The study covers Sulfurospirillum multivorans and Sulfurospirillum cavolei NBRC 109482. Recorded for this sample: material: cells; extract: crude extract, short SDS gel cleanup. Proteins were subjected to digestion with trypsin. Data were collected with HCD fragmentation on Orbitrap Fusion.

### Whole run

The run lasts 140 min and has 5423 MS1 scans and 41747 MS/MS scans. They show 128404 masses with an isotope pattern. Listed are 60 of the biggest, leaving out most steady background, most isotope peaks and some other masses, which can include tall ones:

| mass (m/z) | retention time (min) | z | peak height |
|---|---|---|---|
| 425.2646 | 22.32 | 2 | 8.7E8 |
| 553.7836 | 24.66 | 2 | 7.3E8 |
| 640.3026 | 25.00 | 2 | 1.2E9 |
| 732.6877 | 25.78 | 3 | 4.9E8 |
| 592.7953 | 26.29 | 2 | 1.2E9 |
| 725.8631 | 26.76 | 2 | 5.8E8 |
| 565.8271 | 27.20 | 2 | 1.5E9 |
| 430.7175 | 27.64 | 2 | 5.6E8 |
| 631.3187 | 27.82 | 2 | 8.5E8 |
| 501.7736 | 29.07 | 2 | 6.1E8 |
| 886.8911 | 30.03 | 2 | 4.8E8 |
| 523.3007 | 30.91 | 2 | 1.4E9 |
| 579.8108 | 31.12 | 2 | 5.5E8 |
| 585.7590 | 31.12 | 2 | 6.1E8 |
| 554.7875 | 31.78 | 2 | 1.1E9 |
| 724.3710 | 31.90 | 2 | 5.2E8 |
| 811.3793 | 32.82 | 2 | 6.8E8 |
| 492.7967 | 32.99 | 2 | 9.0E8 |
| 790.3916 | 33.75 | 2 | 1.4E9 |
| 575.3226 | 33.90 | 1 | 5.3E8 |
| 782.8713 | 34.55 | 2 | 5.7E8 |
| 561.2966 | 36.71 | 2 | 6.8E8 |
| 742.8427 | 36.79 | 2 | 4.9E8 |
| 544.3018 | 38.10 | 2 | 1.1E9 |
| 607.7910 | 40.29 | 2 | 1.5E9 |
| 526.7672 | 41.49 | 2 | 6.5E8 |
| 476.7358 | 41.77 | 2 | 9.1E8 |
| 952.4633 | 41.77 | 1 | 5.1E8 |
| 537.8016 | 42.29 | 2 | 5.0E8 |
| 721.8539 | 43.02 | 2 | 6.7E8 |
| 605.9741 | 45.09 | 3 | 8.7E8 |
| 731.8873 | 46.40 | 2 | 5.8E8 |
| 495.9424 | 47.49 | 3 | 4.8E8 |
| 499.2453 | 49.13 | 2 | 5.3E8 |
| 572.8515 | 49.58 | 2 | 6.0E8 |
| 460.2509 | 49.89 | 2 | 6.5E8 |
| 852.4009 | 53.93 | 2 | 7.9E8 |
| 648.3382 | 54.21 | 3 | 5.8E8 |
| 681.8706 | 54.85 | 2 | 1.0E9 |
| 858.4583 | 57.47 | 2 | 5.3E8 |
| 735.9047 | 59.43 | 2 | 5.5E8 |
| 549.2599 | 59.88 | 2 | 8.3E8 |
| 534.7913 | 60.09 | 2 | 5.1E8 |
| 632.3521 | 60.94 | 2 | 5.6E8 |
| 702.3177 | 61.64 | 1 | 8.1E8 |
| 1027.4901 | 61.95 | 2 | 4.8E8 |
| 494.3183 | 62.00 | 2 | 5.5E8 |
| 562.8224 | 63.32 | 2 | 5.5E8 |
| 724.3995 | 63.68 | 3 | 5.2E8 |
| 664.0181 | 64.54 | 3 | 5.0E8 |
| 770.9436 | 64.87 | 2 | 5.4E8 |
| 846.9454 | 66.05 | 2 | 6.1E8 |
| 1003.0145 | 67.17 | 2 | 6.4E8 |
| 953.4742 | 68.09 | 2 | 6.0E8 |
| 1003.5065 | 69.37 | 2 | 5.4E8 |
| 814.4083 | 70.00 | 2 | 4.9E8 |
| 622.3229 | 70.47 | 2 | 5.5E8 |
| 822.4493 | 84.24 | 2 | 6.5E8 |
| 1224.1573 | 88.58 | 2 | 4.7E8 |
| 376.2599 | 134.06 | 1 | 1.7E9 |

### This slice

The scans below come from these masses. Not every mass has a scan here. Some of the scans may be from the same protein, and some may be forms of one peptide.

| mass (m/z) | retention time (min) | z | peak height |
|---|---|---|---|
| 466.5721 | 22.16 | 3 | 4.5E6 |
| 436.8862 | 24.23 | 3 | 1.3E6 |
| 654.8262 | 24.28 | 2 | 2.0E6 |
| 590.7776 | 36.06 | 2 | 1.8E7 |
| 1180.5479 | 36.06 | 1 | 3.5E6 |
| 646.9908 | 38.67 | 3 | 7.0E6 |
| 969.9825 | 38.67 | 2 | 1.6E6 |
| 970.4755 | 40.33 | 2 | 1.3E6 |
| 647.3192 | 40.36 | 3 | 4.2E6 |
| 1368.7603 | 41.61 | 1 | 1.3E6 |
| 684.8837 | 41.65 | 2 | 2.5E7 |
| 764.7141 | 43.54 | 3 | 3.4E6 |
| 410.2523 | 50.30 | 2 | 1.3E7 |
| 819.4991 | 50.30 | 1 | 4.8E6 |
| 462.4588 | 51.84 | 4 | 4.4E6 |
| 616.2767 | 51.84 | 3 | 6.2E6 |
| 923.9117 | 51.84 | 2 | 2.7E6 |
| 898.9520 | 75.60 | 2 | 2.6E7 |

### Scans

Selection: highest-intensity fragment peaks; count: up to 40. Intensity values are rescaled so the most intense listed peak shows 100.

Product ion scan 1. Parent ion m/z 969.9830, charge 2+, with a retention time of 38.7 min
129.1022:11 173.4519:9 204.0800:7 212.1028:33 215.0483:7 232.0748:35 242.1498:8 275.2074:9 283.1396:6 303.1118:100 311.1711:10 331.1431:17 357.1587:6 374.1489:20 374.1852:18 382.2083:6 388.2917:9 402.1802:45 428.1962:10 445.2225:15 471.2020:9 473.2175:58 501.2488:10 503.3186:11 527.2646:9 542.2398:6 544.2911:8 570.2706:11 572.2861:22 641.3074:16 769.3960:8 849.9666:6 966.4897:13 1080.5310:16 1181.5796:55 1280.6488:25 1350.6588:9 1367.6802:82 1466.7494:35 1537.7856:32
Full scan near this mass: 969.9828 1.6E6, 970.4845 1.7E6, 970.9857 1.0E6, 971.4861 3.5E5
Call: AC[Carbamidomethyl]AVAVSVTNGNYEDLKK - 99%
From: Membrane protein (SMUL_0707, A0AA86AJT3)
Ion assignments: 129.1022 [y1-18], 204.0800 [a2], 232.0748 [b2], 242.1498 [internal AVA], 275.2074 [y2], 303.1118 [b3], 331.1431 [internal C[Carbamidomethyl]AV], 374.1852 [a4], 388.2917 [y3], 402.1802 [b4], 445.2225 [a5], 473.2175 [b5], 503.3186 [y4], 544.2911 [a6], 572.2861 [b6], 641.3074 [b7-18], 769.3960 [y14^2+], 966.4897 [y8], 1080.5310 [y9], 1181.5796 [y10], 1280.6488 [y11], 1350.6588 [y12-17], 1367.6802 [y12], 1466.7494 [y13], 1537.7856 [y14]

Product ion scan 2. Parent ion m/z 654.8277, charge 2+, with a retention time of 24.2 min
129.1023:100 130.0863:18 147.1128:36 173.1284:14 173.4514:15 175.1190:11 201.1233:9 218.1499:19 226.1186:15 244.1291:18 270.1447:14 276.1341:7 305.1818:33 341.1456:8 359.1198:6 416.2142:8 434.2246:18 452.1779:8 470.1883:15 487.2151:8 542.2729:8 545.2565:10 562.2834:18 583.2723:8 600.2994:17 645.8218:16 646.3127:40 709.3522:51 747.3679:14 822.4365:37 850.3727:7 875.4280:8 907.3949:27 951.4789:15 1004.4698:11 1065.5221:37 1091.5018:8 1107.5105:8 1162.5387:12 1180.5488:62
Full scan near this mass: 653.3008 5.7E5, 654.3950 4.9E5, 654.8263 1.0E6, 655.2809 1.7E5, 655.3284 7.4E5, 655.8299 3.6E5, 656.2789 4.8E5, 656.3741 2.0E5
Call: KDNELFQESAK - 99%
From: Membrane protein (SMUL_0707, A0AA86AJT3)
Ion assignments: 129.1023 [y1-18], 130.0863 [y1-17], 147.1128 [y1], 201.1233 [y2-17], 218.1499 [y2], 226.1186 [b2-18], 244.1291 [b2], 276.1341 [internal FQ], 305.1818 [y3], 341.1456 [b3-17], 359.1198 [internal DNE], 416.2142 [y4-18], 434.2246 [y4], 470.1883 [b4-17], 487.2151 [b4], 545.2565 [y5-17], 562.2834 [y5], 583.2723 [b5-17], 600.2994 [b5], 645.8218 [precursor-18^2+], 646.3127 [precursor-17^2+], 709.3522 [y6], 747.3679 [b6], 822.4365 [y7], 875.4280 [b7], 951.4789 [y8], 1004.4698 [b8], 1065.5221 [y9], 1091.5018 [b9], 1162.5387 [b10], 1180.5488 [y10]

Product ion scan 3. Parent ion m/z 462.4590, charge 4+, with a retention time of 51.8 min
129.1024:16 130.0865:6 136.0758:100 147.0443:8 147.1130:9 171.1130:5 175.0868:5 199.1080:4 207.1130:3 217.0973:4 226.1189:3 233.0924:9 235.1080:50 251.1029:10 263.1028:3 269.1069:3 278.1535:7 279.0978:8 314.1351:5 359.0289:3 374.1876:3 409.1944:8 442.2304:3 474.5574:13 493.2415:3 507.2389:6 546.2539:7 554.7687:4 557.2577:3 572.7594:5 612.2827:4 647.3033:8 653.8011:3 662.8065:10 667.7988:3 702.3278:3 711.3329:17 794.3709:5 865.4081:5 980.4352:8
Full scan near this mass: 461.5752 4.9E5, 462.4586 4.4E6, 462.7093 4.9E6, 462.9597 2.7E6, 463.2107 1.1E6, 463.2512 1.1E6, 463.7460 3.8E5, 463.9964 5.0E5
Call: YDFPTDKDAFTHMMK - 99%
From: Membrane protein (SMUL_0707, A0AA86AJT3)
Ion assignments: 129.1024 [y1-18], 130.0865 [y1-17], 136.0758 [Y immonium], 147.1130 [y1], 171.1130 [internal PT-28], 199.1080 [internal PT], 235.1080 [internal DF-28], 251.1029 [a2], 263.1028 [internal DF], 269.1069 [internal HM], 278.1535 [y2], 279.0978 [b2], 314.1351 [internal PTD], 409.1944 [y3], 442.2304 [internal PTDK], 474.5574 [y12^3+], 546.2539 [y4], 554.7687 [y9^2+], 557.2577 [internal PTDKD], 612.2827 [y10^2+], 647.3033 [y5], 653.8011 [y11-18^2+], 662.8065 [y11^2+], 702.3278 [y12-18^2+], 711.3329 [y12^2+], 794.3709 [y6], 865.4081 [y7], 980.4352 [y8]

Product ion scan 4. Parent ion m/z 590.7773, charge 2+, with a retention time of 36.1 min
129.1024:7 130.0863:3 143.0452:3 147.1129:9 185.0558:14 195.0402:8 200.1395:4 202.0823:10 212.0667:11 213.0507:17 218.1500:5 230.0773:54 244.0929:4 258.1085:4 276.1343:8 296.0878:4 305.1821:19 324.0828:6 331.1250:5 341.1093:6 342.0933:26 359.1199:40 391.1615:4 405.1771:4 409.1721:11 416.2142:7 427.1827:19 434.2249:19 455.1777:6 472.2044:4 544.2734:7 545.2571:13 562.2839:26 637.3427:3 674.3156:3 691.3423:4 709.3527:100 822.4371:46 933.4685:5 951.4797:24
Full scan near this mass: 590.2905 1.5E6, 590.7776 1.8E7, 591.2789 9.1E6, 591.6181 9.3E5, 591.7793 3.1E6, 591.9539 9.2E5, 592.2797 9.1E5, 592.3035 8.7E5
Compared with scan 2, the neutral mass is about 128.10 Da lighter. Shared peaks include scan 2's y1, y2, y3, y4, y5, y6, y7 and y8. Shifted by that mass: that scan's b4 to 359.1199 (b3 here), b5 to 472.2044 (b4 here).
Call: DNELFQESAK - 99%
From: Membrane protein (SMUL_0707, A0AA86AJT3)
Ion assignments: 129.1024 [y1-18], 130.0863 [y1-17], 147.1129 [y1], 200.1395 [y2-18], 202.0823 [a2], 212.0667 [b2-18], 213.0507 [b2-17], 218.1500 [y2], 230.0773 [b2], 244.0929 [internal NE], 258.1085 [internal QE], 276.1343 [internal FQ], 305.1821 [y3], 331.1250 [a3], 341.1093 [b3-18], 342.0933 [b3-17], 359.1199 [b3], 405.1771 [internal FQE], 416.2142 [y4-18], 434.2249 [y4], 455.1777 [b4-17], 472.2044 [b4], 544.2734 [y5-18], 545.2571 [y5-17], 562.2839 [y5], 691.3423 [y6-18], 709.3527 [y6], 822.4371 [y7], 933.4685 [y8-18], 951.4797 [y8]

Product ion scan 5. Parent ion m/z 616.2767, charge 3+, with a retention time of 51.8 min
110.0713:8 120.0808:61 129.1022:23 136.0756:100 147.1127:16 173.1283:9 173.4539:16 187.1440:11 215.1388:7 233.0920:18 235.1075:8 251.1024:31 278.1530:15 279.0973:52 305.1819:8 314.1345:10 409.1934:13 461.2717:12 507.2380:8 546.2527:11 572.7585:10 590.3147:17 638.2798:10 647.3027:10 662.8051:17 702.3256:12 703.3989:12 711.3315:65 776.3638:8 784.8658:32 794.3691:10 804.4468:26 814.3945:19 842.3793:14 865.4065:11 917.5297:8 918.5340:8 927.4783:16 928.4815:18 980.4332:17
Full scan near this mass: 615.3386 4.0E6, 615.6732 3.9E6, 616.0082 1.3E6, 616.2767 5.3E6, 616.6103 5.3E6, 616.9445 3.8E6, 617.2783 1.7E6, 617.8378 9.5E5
The same neutral mass as scan 3, in a different charge state and at about the same time. The peaks in common include scan 3's y3, y4, y5, y6, y7, y8, y11^2+ and y12^2+.
Call: YDFPTDKDAFTHMMK - 99%
From: Membrane protein (SMUL_0707, A0AA86AJT3)
Ion assignments: 110.0713 [H immonium], 120.0808 [F immonium], 129.1022 [y1-18], 136.0756 [Y immonium], 147.1127 [y1], 251.1024 [a2], 278.1530 [y2], 279.0973 [b2], 314.1345 [internal PTD], 409.1934 [y3], 546.2527 [y4], 647.3027 [y5], 662.8051 [y11^2+], 702.3256 [y12-18^2+], 711.3315 [y12^2+], 776.3638 [y6-18], 784.8658 [y13^2+], 794.3691 [y6], 842.3793 [y14^2+], 865.4065 [y7], 980.4332 [y8]
Likely co-fragmented peptide: KIVDNDEIITIEGVGTK (3+), giving 305.1819 [y3], 461.2717 [y5], 590.3147 [y6], 703.3989 [y7], 804.4468 [y8], 814.3945 [b7], 917.5297 [y9], 927.4783 [b8]

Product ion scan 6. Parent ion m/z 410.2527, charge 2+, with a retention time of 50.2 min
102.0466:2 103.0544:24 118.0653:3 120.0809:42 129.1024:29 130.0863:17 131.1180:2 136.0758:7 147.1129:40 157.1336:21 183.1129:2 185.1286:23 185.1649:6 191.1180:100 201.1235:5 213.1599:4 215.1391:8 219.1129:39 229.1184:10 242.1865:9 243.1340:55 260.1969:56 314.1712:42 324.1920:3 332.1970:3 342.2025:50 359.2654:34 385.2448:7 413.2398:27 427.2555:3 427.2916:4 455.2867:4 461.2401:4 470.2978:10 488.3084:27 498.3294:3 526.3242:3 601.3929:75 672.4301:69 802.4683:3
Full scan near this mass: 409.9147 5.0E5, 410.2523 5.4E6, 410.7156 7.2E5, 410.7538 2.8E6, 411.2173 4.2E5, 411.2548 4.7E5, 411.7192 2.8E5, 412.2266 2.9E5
Call: FALEVLK - 99%
From: Membrane protein (SMUL_0707, A0AA86AJT3)
Ion assignments: 120.0809 [F immonium], 129.1024 [y1-18], 130.0863 [y1-17], 147.1129 [y1], 157.1336 [internal AL-28], 185.1286 [internal AL], 185.1649 [internal VL-28], 191.1180 [a2], 201.1235 [internal EV-28], 213.1599 [internal VL], 215.1391 [internal LE-28], 219.1129 [b2], 229.1184 [internal EV], 242.1865 [y2-18], 243.1340 [internal LE], 260.1969 [y2], 314.1712 [internal ALE], 324.1920 [internal LEV-18], 332.1970 [b3], 342.2025 [internal LEV], 359.2654 [y3], 413.2398 [internal ALEV], 455.2867 [internal LEVL], 461.2401 [b4], 470.2978 [y4-18], 488.3084 [y4], 601.3929 [y5], 672.4301 [y6]

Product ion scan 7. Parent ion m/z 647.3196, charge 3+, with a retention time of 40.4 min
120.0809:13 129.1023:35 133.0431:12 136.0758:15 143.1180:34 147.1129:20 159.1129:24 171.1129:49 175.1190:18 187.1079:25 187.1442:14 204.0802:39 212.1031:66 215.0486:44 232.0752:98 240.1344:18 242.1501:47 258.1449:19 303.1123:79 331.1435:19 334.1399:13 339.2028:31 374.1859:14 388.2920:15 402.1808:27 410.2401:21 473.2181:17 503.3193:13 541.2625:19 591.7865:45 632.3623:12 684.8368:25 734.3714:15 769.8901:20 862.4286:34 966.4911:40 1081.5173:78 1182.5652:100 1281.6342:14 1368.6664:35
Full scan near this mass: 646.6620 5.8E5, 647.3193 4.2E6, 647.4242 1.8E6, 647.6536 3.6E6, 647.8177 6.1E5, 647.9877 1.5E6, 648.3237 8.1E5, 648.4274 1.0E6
Against scan 1, this peptide measures about 0.99 Da heavier. The peaks in common include that scan's b2, b3, b4, b5, y3, y4 and y8. Moved by the same mass, divided by the ion's charge: that scan's y9 to 1081.5173, y10 to 1182.5652, y11 to 1281.6342, y12 to 1368.6664, y14^2+ to 769.8901.
Call: AC[Carbamidomethyl]AVAVSVTN[Deamidated]GNYEDLKK - 99%
From: Membrane protein (SMUL_0707, A0AA86AJT3)
Ion assignments: 129.1023 [y1-18], 133.0431 [C(cam) immonium], 136.0758 [Y immonium], 143.1180 [internal AV-28], 147.1129 [y1], 159.1129 [internal VS-28], 171.1129 [internal AV], 187.1079 [internal VS], 204.0802 [a2], 232.0752 [b2], 240.1344 [internal AVS-18], 242.1501 [internal AVA], 258.1449 [internal AVS], 303.1123 [b3], 331.1435 [internal C[Carbamidomethyl]AV], 374.1859 [a4], 388.2920 [y3], 402.1808 [b4], 473.2181 [b5], 503.3193 [y4], 541.2625 [y9^2+], 591.7865 [y10^2+], 632.3623 [y5], 684.8368 [y12^2+], 734.3714 [y13^2+], 769.8901 [y14^2+], 966.4911 [y8], 1081.5173 [y9], 1182.5652 [y10], 1281.6342 [y11], 1368.6664 [y12]

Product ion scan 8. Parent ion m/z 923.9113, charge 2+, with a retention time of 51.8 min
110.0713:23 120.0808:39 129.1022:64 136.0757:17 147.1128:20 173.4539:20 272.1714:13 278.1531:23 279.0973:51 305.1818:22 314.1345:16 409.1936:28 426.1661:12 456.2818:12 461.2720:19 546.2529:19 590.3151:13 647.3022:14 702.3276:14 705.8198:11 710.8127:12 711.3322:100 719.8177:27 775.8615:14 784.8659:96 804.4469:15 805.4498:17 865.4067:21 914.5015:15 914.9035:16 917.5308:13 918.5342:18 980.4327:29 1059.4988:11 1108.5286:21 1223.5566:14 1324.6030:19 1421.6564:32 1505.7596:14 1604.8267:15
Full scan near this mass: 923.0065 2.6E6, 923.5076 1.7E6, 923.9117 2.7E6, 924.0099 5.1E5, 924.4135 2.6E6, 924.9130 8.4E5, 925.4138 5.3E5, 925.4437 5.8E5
Same neutral mass as scan 5, at another charge and at about the same time. Recurring here: scan 5's y2, y3, y4, y5, y7, y8, y12^2+ and y13^2+.
Call: YDFPTDKDAFTHMMK - 99%
From: Membrane protein (SMUL_0707, A0AA86AJT3)
Ion assignments: 110.0713 [H immonium], 120.0808 [F immonium], 129.1022 [y1-18], 136.0757 [Y immonium], 147.1128 [y1], 278.1531 [y2], 279.0973 [b2], 314.1345 [internal PTD], 409.1936 [y3], 426.1661 [b3], 546.2529 [y4], 647.3022 [y5], 702.3276 [y12-18^2+], 710.8127 [b12-18^2+], 711.3322 [y12^2+], 719.8177 [b12^2+], 775.8615 [y13-18^2+], 784.8659 [y13^2+], 865.4067 [y7], 914.9035 [precursor-18^2+], 980.4327 [y8], 1108.5286 [y9], 1223.5566 [y10], 1324.6030 [y11], 1421.6564 [y12]
Likely co-fragmented peptide: KIVDNDEIITIEGVGTK (2+), giving 305.1818 [y3], 456.2818 [b4], 461.2720 [y5], 590.3151 [y6], 804.4469 [y8], 917.5308 [y9]

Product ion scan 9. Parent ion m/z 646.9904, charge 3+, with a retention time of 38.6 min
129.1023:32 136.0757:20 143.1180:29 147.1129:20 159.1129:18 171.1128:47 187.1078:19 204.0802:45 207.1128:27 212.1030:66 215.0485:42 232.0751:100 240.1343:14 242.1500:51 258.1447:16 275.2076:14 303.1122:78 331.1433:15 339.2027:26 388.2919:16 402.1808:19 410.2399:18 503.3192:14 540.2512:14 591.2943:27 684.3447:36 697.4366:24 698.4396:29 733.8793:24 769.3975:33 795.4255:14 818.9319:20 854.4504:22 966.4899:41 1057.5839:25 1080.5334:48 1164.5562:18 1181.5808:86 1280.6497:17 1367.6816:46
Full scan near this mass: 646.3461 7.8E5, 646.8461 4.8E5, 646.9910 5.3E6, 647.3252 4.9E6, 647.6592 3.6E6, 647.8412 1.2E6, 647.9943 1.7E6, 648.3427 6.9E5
Same neutral mass as scan 1, at another charge and at about the same time. Shared peaks include that scan's y3, y4, y8, y9, y10, y11, y12 and y14^2+.
Call: AC[Carbamidomethyl]AVAVSVTNGNYEDLKK - 99%
From: Membrane protein (SMUL_0707, A0AA86AJT3)
Ion assignments: 129.1023 [y1-18], 136.0757 [Y immonium], 143.1180 [internal AV-28], 147.1129 [y1], 159.1129 [internal VS-28], 171.1128 [internal AV], 187.1078 [internal VS], 204.0802 [a2], 232.0751 [b2], 240.1343 [internal AVS-18], 242.1500 [internal AVA], 258.1447 [internal AVS], 275.2076 [y2], 303.1122 [b3], 331.1433 [internal C[Carbamidomethyl]AV], 388.2919 [y3], 402.1808 [b4], 503.3192 [y4], 591.2943 [y10^2+], 684.3447 [y12^2+], 733.8793 [y13^2+], 769.3975 [y14^2+], 795.4255 [y6], 818.9319 [y15^2+], 854.4504 [y16^2+], 966.4899 [y8], 1080.5334 [y9], 1164.5562 [y10-17], 1181.5808 [y10], 1280.6497 [y11], 1367.6816 [y12]

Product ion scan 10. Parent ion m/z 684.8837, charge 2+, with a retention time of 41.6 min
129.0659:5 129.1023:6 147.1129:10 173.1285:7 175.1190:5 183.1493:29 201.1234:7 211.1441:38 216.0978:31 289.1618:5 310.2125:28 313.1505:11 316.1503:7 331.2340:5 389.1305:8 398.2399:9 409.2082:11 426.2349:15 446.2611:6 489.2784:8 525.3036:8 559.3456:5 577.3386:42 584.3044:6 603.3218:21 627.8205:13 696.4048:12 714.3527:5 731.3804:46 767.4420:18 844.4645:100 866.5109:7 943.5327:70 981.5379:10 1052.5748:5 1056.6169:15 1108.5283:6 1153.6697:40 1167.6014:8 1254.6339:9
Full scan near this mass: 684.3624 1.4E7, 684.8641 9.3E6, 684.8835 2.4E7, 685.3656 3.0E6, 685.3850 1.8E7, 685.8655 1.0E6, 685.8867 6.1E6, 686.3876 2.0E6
Call: TNPLVIQNSINR - 99%
From: Membrane protein (SMUL_0707, A0AA86AJT3)
Ion assignments: 173.1285 [internal SI-28], 175.1190 [y1], 183.1493 [internal PL-28], 201.1234 [internal SI], 211.1441 [internal PL], 216.0978 [b2], 289.1618 [y2], 310.2125 [internal PLV], 313.1505 [b3], 398.2399 [a4], 409.2082 [b4-17], 426.2349 [b4], 489.2784 [y4], 525.3036 [b5], 577.3386 [y10^2+], 603.3218 [y5], 714.3527 [y6-17], 731.3804 [y6], 844.4645 [y7], 943.5327 [y8], 1056.6169 [y9], 1153.6697 [y10]

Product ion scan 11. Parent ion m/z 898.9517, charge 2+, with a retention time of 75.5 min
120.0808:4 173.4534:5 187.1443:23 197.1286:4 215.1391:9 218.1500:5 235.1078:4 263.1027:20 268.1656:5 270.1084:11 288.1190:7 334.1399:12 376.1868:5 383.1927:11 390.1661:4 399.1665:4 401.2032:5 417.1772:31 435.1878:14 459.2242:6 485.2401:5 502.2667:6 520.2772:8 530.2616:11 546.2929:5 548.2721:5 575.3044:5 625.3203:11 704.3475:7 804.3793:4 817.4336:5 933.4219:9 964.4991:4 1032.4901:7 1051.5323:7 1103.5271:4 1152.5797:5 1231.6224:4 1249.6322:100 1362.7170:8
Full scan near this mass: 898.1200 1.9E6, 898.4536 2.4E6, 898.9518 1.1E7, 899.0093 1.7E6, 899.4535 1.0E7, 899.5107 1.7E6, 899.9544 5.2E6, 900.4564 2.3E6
Call: FDATLPTSFIEEEVAK - 99%
From: Membrane protein (SMUL_0707, A0AA86AJT3)
Ion assignments: 120.0808 [F immonium], 187.1443 [internal TL-28], 197.1286 [internal TL-18], 215.1391 [internal TL], 218.1500 [y2], 235.1078 [a2], 263.1027 [b2], 270.1084 [internal DAT-18], 288.1190 [internal DAT], 334.1399 [b3], 401.2032 [internal DATL], 417.1772 [b4-18], 435.1878 [b4], 520.2772 [a5], 530.2616 [b5-18], 546.2929 [internal PTSFI], 548.2721 [b5], 575.3044 [y5], 625.3203 [y11^2+], 704.3475 [y6], 817.4336 [y7], 964.4991 [y8], 1051.5323 [y9], 1152.5797 [y10], 1231.6224 [y11-18], 1249.6322 [y11], 1362.7170 [y12]

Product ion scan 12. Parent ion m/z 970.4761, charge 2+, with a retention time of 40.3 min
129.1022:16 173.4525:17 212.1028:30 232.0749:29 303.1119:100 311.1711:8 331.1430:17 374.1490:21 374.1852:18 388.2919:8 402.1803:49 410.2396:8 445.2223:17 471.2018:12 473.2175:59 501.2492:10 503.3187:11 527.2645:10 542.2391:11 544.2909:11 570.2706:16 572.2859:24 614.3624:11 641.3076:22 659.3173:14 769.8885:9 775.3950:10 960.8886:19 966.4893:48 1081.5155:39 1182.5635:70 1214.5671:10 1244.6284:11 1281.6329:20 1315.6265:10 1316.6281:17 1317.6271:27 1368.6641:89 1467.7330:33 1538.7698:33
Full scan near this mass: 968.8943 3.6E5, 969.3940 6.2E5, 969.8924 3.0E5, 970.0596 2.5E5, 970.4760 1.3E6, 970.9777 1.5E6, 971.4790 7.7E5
The same neutral mass as scan 7, at another charge and at about the same time. The peaks in common include that scan's y3, y4, y8, y9, y10, y11, y12 and y14^2+.
Call: AC[Carbamidomethyl]AVAVSVTN[Deamidated]GNYEDLKK - 99%
From: Membrane protein (SMUL_0707, A0AA86AJT3)
Ion assignments: 129.1022 [y1-18], 232.0749 [b2], 303.1119 [b3], 331.1430 [internal C[Carbamidomethyl]AV], 374.1852 [a4], 388.2919 [y3], 402.1803 [b4], 445.2223 [a5], 473.2175 [b5], 503.3187 [y4], 544.2909 [a6], 572.2859 [b6], 659.3173 [b7], 769.8885 [y14^2+], 966.4893 [y8], 1081.5155 [y9], 1182.5635 [y10], 1281.6329 [y11], 1368.6641 [y12], 1467.7330 [y13], 1538.7698 [y14]

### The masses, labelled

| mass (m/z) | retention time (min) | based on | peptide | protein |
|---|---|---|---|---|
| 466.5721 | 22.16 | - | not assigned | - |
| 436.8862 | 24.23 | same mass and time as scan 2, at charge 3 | KDNELFQESAK | Membrane protein (A0AA86AJT3) |
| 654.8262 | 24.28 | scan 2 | KDNELFQESAK | Membrane protein (A0AA86AJT3) |
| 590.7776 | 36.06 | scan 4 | DNELFQESAK | Membrane protein (A0AA86AJT3) |
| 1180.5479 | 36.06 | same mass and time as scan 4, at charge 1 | DNELFQESAK | Membrane protein (A0AA86AJT3) |
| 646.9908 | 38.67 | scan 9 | AC[Carbamidomethyl]AVAVSVTNGNYEDLKK | Membrane protein (A0AA86AJT3) |
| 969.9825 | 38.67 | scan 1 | AC[Carbamidomethyl]AVAVSVTNGNYEDLKK | Membrane protein (A0AA86AJT3) |
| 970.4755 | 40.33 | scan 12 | AC[Carbamidomethyl]AVAVSVTN[Deamidated]GNYEDLKK | Membrane protein (A0AA86AJT3) |
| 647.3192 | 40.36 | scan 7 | AC[Carbamidomethyl]AVAVSVTN[Deamidated]GNYEDLKK | Membrane protein (A0AA86AJT3) |
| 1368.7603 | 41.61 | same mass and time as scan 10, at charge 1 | TNPLVIQNSINR | Membrane protein (A0AA86AJT3) |
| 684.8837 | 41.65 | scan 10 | TNPLVIQNSINR | Membrane protein (A0AA86AJT3) |
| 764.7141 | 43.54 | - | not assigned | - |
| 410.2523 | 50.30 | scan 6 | FALEVLK | Membrane protein (A0AA86AJT3) |
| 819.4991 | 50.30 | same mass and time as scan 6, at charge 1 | FALEVLK | Membrane protein (A0AA86AJT3) |
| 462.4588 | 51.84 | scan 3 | YDFPTDKDAFTHMMK | Membrane protein (A0AA86AJT3) |
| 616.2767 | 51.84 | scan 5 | YDFPTDKDAFTHMMK | Membrane protein (A0AA86AJT3) |
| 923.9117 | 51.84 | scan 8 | YDFPTDKDAFTHMMK | Membrane protein (A0AA86AJT3) |
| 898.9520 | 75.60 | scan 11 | FDATLPTSFIEEEVAK | Membrane protein (A0AA86AJT3) |

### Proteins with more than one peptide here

- Scans 1, 2, 3, 4, 5, 6, 7, 8, 9, 10, 11 and 12: 7 peptides of Membrane protein (SMUL_0707, A0AA86AJT3). These scans cover residues 77-87, 116-149, 155-166, 173-179 and 208-222 of its 336 residues.